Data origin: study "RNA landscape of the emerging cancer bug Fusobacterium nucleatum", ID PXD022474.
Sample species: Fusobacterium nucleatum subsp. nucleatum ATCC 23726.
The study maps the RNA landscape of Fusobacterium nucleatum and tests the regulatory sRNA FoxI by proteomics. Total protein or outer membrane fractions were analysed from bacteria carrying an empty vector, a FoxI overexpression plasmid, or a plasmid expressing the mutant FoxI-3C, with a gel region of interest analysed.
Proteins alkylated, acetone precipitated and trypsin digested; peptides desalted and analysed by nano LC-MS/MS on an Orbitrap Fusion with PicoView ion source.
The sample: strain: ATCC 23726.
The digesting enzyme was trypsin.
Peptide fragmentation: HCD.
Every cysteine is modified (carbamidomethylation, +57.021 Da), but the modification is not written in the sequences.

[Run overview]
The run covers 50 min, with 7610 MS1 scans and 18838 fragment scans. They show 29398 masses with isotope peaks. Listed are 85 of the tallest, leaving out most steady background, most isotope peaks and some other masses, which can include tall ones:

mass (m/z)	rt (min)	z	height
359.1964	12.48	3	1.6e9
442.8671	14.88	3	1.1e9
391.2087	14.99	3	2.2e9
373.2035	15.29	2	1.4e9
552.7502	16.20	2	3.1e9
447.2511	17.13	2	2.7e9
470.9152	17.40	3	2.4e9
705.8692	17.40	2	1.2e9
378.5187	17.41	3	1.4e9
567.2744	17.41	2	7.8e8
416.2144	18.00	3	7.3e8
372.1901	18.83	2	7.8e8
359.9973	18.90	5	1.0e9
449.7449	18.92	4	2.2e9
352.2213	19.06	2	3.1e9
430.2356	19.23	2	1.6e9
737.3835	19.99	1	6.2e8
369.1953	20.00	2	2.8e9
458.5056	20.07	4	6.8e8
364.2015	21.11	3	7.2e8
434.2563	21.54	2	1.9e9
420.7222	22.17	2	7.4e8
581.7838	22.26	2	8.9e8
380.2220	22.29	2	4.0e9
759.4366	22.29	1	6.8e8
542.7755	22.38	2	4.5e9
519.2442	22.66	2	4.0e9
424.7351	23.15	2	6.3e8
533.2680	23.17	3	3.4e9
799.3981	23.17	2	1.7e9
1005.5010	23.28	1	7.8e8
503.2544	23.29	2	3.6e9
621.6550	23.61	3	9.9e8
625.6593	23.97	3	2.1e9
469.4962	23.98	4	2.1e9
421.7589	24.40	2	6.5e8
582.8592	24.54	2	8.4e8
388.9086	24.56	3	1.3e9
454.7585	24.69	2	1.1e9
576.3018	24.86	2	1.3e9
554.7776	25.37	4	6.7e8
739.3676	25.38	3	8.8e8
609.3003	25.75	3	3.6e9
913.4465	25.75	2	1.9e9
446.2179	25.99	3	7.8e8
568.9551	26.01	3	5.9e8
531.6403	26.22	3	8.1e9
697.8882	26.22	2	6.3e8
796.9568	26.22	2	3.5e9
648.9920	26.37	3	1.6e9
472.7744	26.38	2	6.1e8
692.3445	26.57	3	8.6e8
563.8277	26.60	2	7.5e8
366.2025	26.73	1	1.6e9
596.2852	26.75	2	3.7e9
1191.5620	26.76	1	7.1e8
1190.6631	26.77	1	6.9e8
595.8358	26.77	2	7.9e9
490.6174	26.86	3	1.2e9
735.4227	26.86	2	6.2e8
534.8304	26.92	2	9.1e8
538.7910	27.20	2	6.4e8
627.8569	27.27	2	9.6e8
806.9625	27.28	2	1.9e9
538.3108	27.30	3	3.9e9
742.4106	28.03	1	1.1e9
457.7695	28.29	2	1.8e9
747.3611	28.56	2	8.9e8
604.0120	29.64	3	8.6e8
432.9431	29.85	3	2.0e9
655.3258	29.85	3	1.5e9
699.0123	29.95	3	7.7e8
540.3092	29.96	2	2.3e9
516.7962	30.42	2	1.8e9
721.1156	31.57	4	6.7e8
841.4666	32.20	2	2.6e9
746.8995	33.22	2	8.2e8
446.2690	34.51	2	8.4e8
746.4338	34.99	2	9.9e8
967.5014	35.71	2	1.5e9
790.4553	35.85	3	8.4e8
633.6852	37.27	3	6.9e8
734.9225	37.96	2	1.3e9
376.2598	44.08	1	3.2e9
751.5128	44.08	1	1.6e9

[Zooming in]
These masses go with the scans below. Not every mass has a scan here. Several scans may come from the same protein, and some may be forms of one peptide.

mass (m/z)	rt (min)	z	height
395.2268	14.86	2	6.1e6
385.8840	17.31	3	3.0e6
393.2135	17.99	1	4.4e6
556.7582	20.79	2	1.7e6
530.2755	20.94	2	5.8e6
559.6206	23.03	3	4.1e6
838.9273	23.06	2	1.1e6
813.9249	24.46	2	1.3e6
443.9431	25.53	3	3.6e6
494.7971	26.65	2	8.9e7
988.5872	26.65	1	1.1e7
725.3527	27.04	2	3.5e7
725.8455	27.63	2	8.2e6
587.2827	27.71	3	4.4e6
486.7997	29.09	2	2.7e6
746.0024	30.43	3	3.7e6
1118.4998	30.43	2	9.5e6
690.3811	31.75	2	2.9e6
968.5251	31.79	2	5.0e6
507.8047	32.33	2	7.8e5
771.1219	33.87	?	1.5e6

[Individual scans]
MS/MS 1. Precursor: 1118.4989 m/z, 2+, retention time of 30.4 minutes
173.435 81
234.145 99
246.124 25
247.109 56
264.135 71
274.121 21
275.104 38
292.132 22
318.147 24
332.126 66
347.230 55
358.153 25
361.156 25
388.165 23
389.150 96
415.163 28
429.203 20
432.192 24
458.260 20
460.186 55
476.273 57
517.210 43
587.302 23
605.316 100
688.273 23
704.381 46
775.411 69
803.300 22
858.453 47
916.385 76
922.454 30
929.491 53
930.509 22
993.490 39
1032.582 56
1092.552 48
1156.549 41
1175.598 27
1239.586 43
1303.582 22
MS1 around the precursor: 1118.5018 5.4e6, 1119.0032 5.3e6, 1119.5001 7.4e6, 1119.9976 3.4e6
Sequence: QYGGAGGDNLM(+15.99)YAM(+15.99)AVEELSK (prob. 99%)
From: Acyl-CoA dehydrogenase, C-terminal domain protein (bcd2, D5RDU9)
Labelled peaks: y2 at 234.145, a2 at 264.135, b2-H2O at 274.121, b2-NH3 at 275.104, b2 at 292.132, internal M(+15.99)AV at 318.147, b3-NH3 at 332.126, y3 at 347.230, b4-H2O at 388.165, b4-NH3 at 389.150, y4-H2O at 458.260, b5-NH3 at 460.186, y4 at 476.273, b6-NH3 at 517.210, y5-H2O at 587.302, y5 at 605.316, b8-H2O at 688.273, y6 at 704.381, y7 at 775.411, b9-NH3 at 803.300, y8-CH4SO at 858.453, b10-NH3 at 916.385, y8 at 922.454, y9-CH4SO at 929.491, y9 at 993.490, y10-CH4SO at 1092.552, y10 at 1156.549, y11-CH4SO at 1239.586, y11 at 1303.582

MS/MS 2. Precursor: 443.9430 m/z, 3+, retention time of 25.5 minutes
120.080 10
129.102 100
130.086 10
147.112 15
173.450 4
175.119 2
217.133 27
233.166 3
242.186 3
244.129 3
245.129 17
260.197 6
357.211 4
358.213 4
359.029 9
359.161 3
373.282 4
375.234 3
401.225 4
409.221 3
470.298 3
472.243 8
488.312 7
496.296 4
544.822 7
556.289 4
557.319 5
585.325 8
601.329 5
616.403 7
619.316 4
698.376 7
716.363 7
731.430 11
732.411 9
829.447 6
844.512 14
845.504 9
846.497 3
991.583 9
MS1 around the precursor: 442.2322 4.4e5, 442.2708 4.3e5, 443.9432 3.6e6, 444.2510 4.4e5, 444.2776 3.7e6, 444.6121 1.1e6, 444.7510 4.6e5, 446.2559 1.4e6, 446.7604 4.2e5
Sequence: IKPFIDKDIIK (prob. 99%)
From: ATPase (HMPREF0397_0340, D5RAV5)
Labelled peaks: immonium F at 120.080, y1-H2O at 129.102, y1-NH3 at 130.086, y1 at 147.112, b2 at 242.186, y2 at 260.197, y6-H2O^2+ at 357.211, internal PFI at 358.213, y3 at 373.282, y4-H2O at 470.298, internal IDKD at 472.243, y4 at 488.312, y8^2+ at 496.296, y9^2+ at 544.822, y5 at 616.403, internal PFIDKD at 716.363, y6 at 731.430, y7 at 844.512, y8 at 991.583

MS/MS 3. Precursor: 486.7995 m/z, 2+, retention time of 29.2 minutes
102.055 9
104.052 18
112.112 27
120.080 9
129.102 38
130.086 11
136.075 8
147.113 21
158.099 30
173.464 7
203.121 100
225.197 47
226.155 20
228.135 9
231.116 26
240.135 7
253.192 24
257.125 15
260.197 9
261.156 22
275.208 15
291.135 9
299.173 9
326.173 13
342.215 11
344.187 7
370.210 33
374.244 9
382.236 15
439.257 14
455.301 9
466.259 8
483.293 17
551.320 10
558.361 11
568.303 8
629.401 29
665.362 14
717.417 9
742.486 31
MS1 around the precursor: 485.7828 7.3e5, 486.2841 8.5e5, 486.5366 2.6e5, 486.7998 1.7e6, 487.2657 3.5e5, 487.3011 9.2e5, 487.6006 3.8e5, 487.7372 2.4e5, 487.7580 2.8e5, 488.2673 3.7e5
Sequence: MVIAANIIK (prob. 99%)
From: Acyl-CoA dehydrogenase, C-terminal domain protein (bcd2, D5RDU9)
Labelled peaks: immonium M at 104.052, y1-H2O at 129.102, y1-NH3 at 130.086, y1 at 147.113, a2 at 203.121, b2 at 231.116, internal AAN at 257.125, y2 at 260.197, internal ANI at 299.173, internal IAAN at 370.210, y5 at 558.361, y6 at 629.401, y7 at 742.486

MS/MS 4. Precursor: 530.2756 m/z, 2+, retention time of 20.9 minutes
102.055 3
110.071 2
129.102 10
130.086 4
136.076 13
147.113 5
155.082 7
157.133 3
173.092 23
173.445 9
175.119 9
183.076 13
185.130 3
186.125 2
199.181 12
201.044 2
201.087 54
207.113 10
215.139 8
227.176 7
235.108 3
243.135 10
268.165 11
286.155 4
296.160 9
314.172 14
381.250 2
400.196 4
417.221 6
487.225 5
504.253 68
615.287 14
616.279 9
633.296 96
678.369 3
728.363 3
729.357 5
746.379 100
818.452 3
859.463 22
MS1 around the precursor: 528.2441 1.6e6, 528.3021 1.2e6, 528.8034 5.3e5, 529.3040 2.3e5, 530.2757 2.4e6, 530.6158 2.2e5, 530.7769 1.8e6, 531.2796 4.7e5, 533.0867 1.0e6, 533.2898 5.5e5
Sequence: EAILESNQR (prob. 99%)
From: ATPase (HMPREF0397_0340, D5RAV5)
Labelled peaks: a1 at 102.055, internal AI-CO at 157.133, a2 at 173.092, y1 at 175.119, b2-H2O at 183.076, internal AI at 185.130, internal IL-CO at 199.181, b2 at 201.087, internal LE-CO at 215.139, internal IL at 227.176, internal LE at 243.135, b3-H2O at 296.160, b3 at 314.172, y3-NH3 at 400.196, y3 at 417.221, y4-NH3 at 487.225, y4 at 504.253, y5-H2O at 615.287, y5 at 633.296, y6-H2O at 728.363, y6-NH3 at 729.357, y6 at 746.379, y7 at 859.463

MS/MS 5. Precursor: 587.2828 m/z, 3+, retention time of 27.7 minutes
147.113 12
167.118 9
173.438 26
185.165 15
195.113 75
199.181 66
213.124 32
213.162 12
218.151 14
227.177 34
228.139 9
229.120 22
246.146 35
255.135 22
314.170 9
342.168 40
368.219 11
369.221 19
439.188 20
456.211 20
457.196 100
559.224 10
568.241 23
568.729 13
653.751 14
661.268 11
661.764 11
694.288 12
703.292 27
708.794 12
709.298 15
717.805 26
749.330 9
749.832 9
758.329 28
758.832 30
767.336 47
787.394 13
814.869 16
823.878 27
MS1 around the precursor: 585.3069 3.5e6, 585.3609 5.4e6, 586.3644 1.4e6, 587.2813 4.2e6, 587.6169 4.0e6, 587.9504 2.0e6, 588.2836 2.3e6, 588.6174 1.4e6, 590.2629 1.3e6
Sequence: no peptide assigned

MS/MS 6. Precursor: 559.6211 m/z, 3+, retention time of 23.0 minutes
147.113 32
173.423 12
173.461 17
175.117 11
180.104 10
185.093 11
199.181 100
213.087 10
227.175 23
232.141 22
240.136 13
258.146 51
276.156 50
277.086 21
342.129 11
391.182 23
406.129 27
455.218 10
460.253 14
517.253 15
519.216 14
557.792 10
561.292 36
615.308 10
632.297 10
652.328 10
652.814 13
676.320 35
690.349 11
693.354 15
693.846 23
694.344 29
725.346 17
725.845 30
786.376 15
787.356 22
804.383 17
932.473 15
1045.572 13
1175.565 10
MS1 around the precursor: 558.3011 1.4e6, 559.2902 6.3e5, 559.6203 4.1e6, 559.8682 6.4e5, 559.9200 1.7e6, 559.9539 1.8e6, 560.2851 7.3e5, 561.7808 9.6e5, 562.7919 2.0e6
Sequence: LIM(+15.99)EELKQN(+0.98)GIDEK (prob. 99%)
From: ATPase (HMPREF0397_0340, D5RAV5)
Labelled peaks: y1 at 147.113, a2 at 199.181, b2 at 227.175, y2-H2O at 258.146, y2 at 276.156, internal M(+15.99)E at 277.086, y3 at 391.182, internal M(+15.99)EE at 406.129, internal IM(+15.99)EE at 519.216, y5 at 561.292, b5 at 632.297, y11^2+ at 652.328, y6 at 676.320, y12-CH4SO^2+ at 693.846, y12-CH4SO^2+ M+1 at 694.344, y12^2+ at 725.845, y7-H2O at 786.376, y7-NH3 at 787.356, y7 at 804.383, y8 at 932.473, y9 at 1045.572

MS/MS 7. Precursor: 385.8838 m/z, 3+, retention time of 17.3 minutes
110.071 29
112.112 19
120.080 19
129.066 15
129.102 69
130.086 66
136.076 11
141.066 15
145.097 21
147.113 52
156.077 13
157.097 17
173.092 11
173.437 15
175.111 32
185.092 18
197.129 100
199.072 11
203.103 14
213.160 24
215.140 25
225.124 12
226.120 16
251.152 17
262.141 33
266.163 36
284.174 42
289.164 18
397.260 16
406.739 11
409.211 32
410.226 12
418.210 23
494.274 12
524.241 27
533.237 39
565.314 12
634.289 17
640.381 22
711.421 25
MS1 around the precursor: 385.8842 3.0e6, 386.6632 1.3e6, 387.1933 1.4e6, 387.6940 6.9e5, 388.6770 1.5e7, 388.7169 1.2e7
Sequence: ELTTADKLHK (prob. 98%)
From: ATPase (HMPREF0397_0340, D5RAV5)
Labelled peaks: immonium H at 110.071, y1-H2O at 129.102, y1-NH3 at 130.086, y1 at 147.113, a2 at 215.140, b2-H2O at 225.124, y2-H2O at 266.163, y2 at 284.174, y3 at 397.260, y7^2+ at 406.739, internal DKLH at 494.274, y5 at 640.381, y6 at 711.421

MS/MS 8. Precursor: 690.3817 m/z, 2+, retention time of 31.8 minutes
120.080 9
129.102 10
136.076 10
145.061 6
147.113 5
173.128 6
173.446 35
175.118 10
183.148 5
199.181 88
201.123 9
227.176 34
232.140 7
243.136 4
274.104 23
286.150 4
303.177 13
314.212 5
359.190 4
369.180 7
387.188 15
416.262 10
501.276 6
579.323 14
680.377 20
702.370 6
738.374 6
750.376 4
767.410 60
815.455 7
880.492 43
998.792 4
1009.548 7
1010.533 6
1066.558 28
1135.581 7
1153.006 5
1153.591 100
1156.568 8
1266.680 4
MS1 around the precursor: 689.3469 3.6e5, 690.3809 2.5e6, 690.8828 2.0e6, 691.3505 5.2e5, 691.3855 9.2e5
Sequence: LLSGELSTYLAGR (prob. 99%)
From: ATPase (HMPREF0397_0340, D5RAV5)
Labelled peaks: immonium Y at 136.076, internal SG at 145.061, internal LS-CO at 173.128, y1 at 175.118, a2 at 199.181, internal LS at 201.123, b2 at 227.176, y2 at 232.140, internal EL at 243.136, internal SGE at 274.104, y3-NH3 at 286.150, y3 at 303.177, b3 at 314.212, internal LSGE at 387.188, y4 at 416.262, y5 at 579.323, y6 at 680.377, y7-NH3 at 750.376, y7 at 767.410, y8 at 880.492, y9 at 1009.548, y10 at 1066.558, y11-H2O at 1135.581, y11 at 1153.591, y12 at 1266.680

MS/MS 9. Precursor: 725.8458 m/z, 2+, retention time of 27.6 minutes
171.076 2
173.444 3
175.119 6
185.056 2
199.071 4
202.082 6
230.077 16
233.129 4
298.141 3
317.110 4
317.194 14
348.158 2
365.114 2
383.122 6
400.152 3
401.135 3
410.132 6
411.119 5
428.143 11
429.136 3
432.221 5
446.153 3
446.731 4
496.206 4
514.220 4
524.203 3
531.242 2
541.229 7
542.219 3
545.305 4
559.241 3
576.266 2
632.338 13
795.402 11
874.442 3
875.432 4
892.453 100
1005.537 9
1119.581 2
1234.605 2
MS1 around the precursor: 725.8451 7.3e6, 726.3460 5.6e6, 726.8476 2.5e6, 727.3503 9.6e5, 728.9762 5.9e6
Sequence: ESN(+0.98)NLPYSLDAAR (prob. 95%)
From: Acyl-CoA dehydrogenase, C-terminal domain protein (bcd2, D5RDU9)
Labelled peaks: y1 at 175.119, b2-H2O at 199.071, internal N(+0.98)N-CO at 202.082, internal N(+0.98)N at 230.077, internal SN(+0.98)N at 317.110, y3 at 317.194, internal PYS at 348.158, b4-H2O at 428.143, y4 at 432.221, b4 at 446.153, y8^2+ at 446.731, a5 at 531.242, b5-H2O at 541.229, y5 at 545.305, b5 at 559.241, internal PYSLD at 576.266, y6 at 632.338, y7 at 795.402, y8-H2O at 874.442, y8-NH3 at 875.432, y8 at 892.453, y9 at 1005.537, y10 at 1119.581, y11 at 1234.605

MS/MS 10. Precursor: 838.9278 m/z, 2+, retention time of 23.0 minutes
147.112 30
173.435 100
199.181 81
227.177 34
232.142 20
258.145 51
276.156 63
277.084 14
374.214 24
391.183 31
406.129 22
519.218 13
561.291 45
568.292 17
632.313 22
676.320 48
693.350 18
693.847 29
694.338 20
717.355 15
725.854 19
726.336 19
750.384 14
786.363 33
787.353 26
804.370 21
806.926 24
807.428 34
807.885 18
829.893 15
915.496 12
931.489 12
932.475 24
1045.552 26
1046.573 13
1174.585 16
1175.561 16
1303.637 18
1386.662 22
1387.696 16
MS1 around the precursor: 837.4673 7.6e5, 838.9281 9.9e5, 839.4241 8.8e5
The same neutral mass as scan 6, at another charge and at about the same time. Shared peaks include that scan's y2, y3, y5, y6, y7, y8, y9 and y12^2+.
Sequence: LIM(+15.99)EELKQN(+0.98)GIDEK (prob. 99%)
From: ATPase (HMPREF0397_0340, D5RAV5)
Labelled peaks: y1 at 147.112, a2 at 199.181, b2 at 227.177, y2-H2O at 258.145, y2 at 276.156, internal M(+15.99)E at 277.084, b3 at 374.214, y3 at 391.183, internal M(+15.99)EE at 406.129, y5 at 561.291, y6 at 676.320, y12-CH4SO^2+ at 693.847, y12^2+ at 725.854, y7-H2O at 786.363, y7-NH3 at 787.353, y7 at 804.370, precursor-CH4SO^2+ at 806.926, precursor-CH4SO^2+ M+1 at 807.428, y8 at 932.475, y9 at 1045.552, y10 at 1174.585, y11 at 1303.637

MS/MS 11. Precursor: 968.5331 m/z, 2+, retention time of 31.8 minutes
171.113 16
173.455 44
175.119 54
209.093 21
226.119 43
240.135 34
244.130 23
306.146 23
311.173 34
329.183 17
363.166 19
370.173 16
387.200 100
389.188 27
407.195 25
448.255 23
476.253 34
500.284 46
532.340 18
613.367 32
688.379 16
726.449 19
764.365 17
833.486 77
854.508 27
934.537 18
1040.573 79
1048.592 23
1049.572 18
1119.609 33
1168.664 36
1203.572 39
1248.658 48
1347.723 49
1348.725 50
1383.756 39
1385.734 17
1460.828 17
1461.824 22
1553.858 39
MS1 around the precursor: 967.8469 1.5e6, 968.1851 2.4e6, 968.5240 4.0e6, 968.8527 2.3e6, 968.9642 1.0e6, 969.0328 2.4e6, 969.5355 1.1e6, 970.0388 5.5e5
Sequence: GISAFIVEANTPGFSIGKK (prob. 99%)
From: Acyl-CoA dehydrogenase, C-terminal domain protein (bcd2, D5RDU9)
Labelled peaks: b2 at 171.113, b3-H2O at 240.135, internal SAF at 306.146, b4-H2O at 311.173, b4 at 329.183, internal NTPG at 370.173, a5 at 448.255, b5 at 476.253, y5 at 532.340, y8 at 833.486, y9 at 934.537, y10 at 1048.592, y11 at 1119.609, y12 at 1248.658, y13 at 1347.723, y13 M+1 at 1348.725, y14 at 1460.828, y14 M+1 at 1461.824
Likely also present: DKYGTSLDQNLLGISQKGEQIIIPDR (3+), giving y1 at 175.119, b2 at 244.130, y3 at 387.200, b3 at 407.195, y4 at 500.284, y5 at 613.367, y6 at 726.449, y7 at 854.508, y9 at 1040.573, y10 at 1168.664, y12 at 1383.756, y14 at 1553.858

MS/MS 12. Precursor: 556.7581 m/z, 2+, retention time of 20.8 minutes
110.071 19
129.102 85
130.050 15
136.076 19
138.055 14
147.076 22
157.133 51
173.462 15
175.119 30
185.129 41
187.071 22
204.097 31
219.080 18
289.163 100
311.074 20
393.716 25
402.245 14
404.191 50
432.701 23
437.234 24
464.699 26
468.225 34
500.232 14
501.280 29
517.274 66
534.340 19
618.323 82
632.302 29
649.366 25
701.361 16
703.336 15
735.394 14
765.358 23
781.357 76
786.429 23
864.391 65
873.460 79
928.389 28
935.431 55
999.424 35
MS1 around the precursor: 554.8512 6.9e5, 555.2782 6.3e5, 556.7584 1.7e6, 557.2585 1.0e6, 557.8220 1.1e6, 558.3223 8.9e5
Sequence: IAM(+15.99)M(+31.99)TLDGGR (prob. 90%)
From: Acyl-CoA dehydrogenase, C-terminal domain protein (bcd2, D5RDU9)
Labelled peaks: a2 at 157.133, y1 at 175.119, b2 at 185.129, internal AM(+15.99) at 219.080, y3 at 289.163, internal M(+15.99)M(+31.99) at 311.074, y4 at 404.191, y8-CH4SO^2+ at 432.701, y8^2+ at 464.699, y5 at 517.274, y6 at 618.323, y7 at 781.357, y8-CH4SO at 864.391, y8 at 928.389, y9-CH4SO at 935.431, y9 at 999.424

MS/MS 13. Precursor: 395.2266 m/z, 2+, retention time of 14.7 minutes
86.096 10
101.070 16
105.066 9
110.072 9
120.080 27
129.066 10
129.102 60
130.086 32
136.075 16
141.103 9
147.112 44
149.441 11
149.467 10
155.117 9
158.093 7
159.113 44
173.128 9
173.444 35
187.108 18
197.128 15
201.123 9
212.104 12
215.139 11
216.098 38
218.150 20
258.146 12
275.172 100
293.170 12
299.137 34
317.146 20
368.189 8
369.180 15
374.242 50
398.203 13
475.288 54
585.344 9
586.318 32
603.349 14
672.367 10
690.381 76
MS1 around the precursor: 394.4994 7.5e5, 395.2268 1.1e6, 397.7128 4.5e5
Sequence: VSQTVGAK (prob. 99%)
From: Glutaconyl-CoA decarboxylase subunit beta (gcdB, D5RC26)
Labelled peaks: immonium Q at 101.070, internal GA at 129.066, y1-H2O at 129.102, y1-NH3 at 130.086, y1 at 147.112, a2 at 159.113, b2 at 187.108, y2-NH3 at 201.123, internal SQ at 216.098, y2 at 218.150, y3-NH3 at 258.146, y3 at 275.172, y6-H2O^2+ at 293.170, internal SQT-H2O at 299.137, internal SQT at 317.146, y4 at 374.242, b4-H2O at 398.203, y5 at 475.288, y6-H2O at 585.344, y6-NH3 at 586.318, y6 at 603.349, y7-H2O at 672.367, y7 at 690.381

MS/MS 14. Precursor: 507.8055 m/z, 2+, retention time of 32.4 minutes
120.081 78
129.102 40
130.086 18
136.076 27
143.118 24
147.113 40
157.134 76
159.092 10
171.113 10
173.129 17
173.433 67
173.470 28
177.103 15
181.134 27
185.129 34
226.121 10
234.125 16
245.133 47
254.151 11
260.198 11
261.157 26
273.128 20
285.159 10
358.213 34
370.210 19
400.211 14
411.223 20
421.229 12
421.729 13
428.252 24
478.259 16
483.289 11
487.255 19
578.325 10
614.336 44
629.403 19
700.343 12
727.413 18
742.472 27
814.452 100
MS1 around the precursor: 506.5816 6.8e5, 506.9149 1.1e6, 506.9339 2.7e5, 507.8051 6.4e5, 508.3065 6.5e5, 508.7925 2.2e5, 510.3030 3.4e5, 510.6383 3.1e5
Relative to scan 3, this peptide measures about 42.01 Da heavier. Shared peaks include scan 3's y1, y2, y6 and y7. Moved by the same mass: that scan's b2 to 273.128.
Sequence: (+42.01)-MVIAANIIK (prob. 80%); something else (prob. 20%)
From: Acyl-CoA dehydrogenase, C-terminal domain protein (bcd2, D5RDU9), if the peptide is right
Labelled peaks: y1-H2O at 129.102, y1-NH3 at 130.086, y1 at 147.113, a2 at 245.133, y2 at 260.198, b2 at 273.128, a3 at 358.213, internal IAAN at 370.210, y6 at 629.403, y7 at 742.472

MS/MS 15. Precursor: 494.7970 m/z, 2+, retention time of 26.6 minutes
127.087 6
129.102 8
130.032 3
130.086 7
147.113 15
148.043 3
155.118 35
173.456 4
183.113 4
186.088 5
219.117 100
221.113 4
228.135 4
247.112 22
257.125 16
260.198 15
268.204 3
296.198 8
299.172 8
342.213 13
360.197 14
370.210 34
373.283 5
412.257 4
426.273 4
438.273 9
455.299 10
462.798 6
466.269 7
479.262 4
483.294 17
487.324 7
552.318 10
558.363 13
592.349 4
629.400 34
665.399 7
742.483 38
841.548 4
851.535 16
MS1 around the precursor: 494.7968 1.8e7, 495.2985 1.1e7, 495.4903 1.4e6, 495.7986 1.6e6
Relative to scan 3, the neutral mass is about 16.00 Da heavier. Shared peaks include scan 3's y1, y2, y5, y6 and y7. Shifted by that mass: that scan's b2 to 247.112.
Sequence: M(+15.99)VIAANIIK (prob. 99%)
From: Acyl-CoA dehydrogenase, C-terminal domain protein (bcd2, D5RDU9)
Labelled peaks: y1-H2O at 129.102, y1-NH3 at 130.086, y1 at 147.113, b2-CH4SO at 183.113, internal AN at 186.088, a2 at 219.117, internal NI at 228.135, b2 at 247.112, internal AAN at 257.125, y2 at 260.198, b3-CH4SO at 296.198, internal ANI at 299.172, b3 at 360.197, internal IAAN at 370.210, y3 at 373.283, internal ANII at 412.257, b5-CH4SO at 438.273, precursor-CH4SO^2+ at 462.798, y4 at 487.324, b6-CH4SO at 552.318, y5 at 558.363, y6 at 629.400, b7-CH4SO at 665.399, y7 at 742.483, y8 at 841.548

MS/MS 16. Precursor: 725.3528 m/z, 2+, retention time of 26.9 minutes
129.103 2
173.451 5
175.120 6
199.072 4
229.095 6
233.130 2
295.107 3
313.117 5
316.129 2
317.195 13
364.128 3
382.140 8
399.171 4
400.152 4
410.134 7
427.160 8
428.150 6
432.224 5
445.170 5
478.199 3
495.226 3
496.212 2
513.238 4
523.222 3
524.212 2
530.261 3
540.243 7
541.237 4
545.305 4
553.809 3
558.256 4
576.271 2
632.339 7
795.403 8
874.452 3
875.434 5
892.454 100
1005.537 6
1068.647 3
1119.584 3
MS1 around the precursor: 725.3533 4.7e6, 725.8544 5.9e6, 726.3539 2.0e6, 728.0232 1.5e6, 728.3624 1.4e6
Compared with scan 9, this peptide measures about 0.99 Da lighter. The peaks in common include scan 9's y3, y4, y5, y6, y7, y8, y9 and y10. Shifted by that mass: scan 9's b4 to 445.170, b5 to 558.256.
Sequence: ESNNLPYSLDAAR (prob. 99%)
From: Acyl-CoA dehydrogenase, C-terminal domain protein (bcd2, D5RDU9)
Labelled peaks: y1 at 175.120, b2-H2O at 199.072, internal NN at 229.095, b3-H2O at 313.117, y3 at 317.195, b4-H2O at 427.160, b4-NH3 at 428.150, y4 at 432.224, b4 at 445.170, a5 at 530.261, b5-H2O at 540.243, y5 at 545.305, b5 at 558.256, internal PYSLD at 576.271, y6 at 632.339, y7 at 795.403, y8-H2O at 874.452, y8-NH3 at 875.434, y8 at 892.454, y9 at 1005.537, y10 at 1119.584

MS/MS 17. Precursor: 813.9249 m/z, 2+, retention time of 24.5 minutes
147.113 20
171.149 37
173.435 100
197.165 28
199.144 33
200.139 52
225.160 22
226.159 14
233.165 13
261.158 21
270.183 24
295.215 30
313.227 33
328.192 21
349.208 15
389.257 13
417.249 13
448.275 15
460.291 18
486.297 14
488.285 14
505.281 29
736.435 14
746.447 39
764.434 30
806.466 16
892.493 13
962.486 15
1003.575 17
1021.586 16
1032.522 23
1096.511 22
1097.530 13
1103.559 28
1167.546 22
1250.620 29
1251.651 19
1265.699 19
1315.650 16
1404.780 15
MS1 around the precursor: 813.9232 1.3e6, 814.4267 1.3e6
Sequence: AKLFAAETAM(+15.99)EVTTK (prob. 99%)
From: Acyl-CoA dehydrogenase, C-terminal domain protein (bcd2, D5RDU9)
Labelled peaks: y1 at 147.113, b2 at 200.139, b3-H2O at 295.215, b3 at 313.227, y3 at 349.208, internal KLF at 389.257, y4 at 448.275, b4 at 460.291, b10-H2O at 1032.522, y10 at 1096.511, y11-CH4SO at 1103.559, y11 at 1167.546, y12-CH4SO at 1250.620

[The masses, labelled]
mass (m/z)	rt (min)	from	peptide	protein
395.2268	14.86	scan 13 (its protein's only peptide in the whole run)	VSQTVGAK	gcdB (rests on one peptide)
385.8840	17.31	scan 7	ELTTADKLHK	ATPase (D5RAV5)
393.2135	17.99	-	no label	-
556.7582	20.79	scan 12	IAM(+15.99)M(+31.99)TLDGGR	bcd2
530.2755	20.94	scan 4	EAILESNQR	ATPase (D5RAV5)
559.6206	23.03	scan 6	LIM(+15.99)EELKQN(+0.98)GIDEK	ATPase (D5RAV5)
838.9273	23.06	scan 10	LIM(+15.99)EELKQN(+0.98)GIDEK	ATPase (D5RAV5)
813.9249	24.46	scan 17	AKLFAAETAM(+15.99)EVTTK	bcd2
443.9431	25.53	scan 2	IKPFIDKDIIK	ATPase (D5RAV5)
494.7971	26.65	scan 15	M(+15.99)VIAANIIK	bcd2
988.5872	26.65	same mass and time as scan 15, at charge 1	M(+15.99)VIAANIIK	bcd2
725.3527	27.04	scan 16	ESNNLPYSLDAAR	bcd2
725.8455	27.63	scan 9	ESN(+0.98)NLPYSLDAAR	bcd2
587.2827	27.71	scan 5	no label	-
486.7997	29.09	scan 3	MVIAANIIK	bcd2
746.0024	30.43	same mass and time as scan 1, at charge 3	QYGGAGGDNLM(+15.99)YAM(+15.99)AVEELSK	bcd2
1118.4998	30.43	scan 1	QYGGAGGDNLM(+15.99)YAM(+15.99)AVEELSK	bcd2
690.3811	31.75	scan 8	LLSGELSTYLAGR	ATPase (D5RAV5)
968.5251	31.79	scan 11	GISAFIVEANTPGFSIGKK	bcd2
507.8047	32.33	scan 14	(+42.01)-MVIAANIIK (uncertain)	bcd2, if the peptide is right
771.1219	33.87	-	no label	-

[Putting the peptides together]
- Scans 1, 3, 9, 11, 12, 15, 16 and 17: 6 peptides of Acyl-CoA dehydrogenase, C-terminal domain protein (bcd2, D5RDU9). These scans cover residues 58-78, 182-200, 236-245, 308-335 and 373-381 of its 381 residues. Scan 14 may belong here too.
- Scans 2, 4, 6, 7, 8 and 10: 5 peptides of ATPase (HMPREF0397_0340, D5RAV5). These scans cover residues 11-21, 37-50, 64-73, 125-137 and 296-304 of its 402 residues.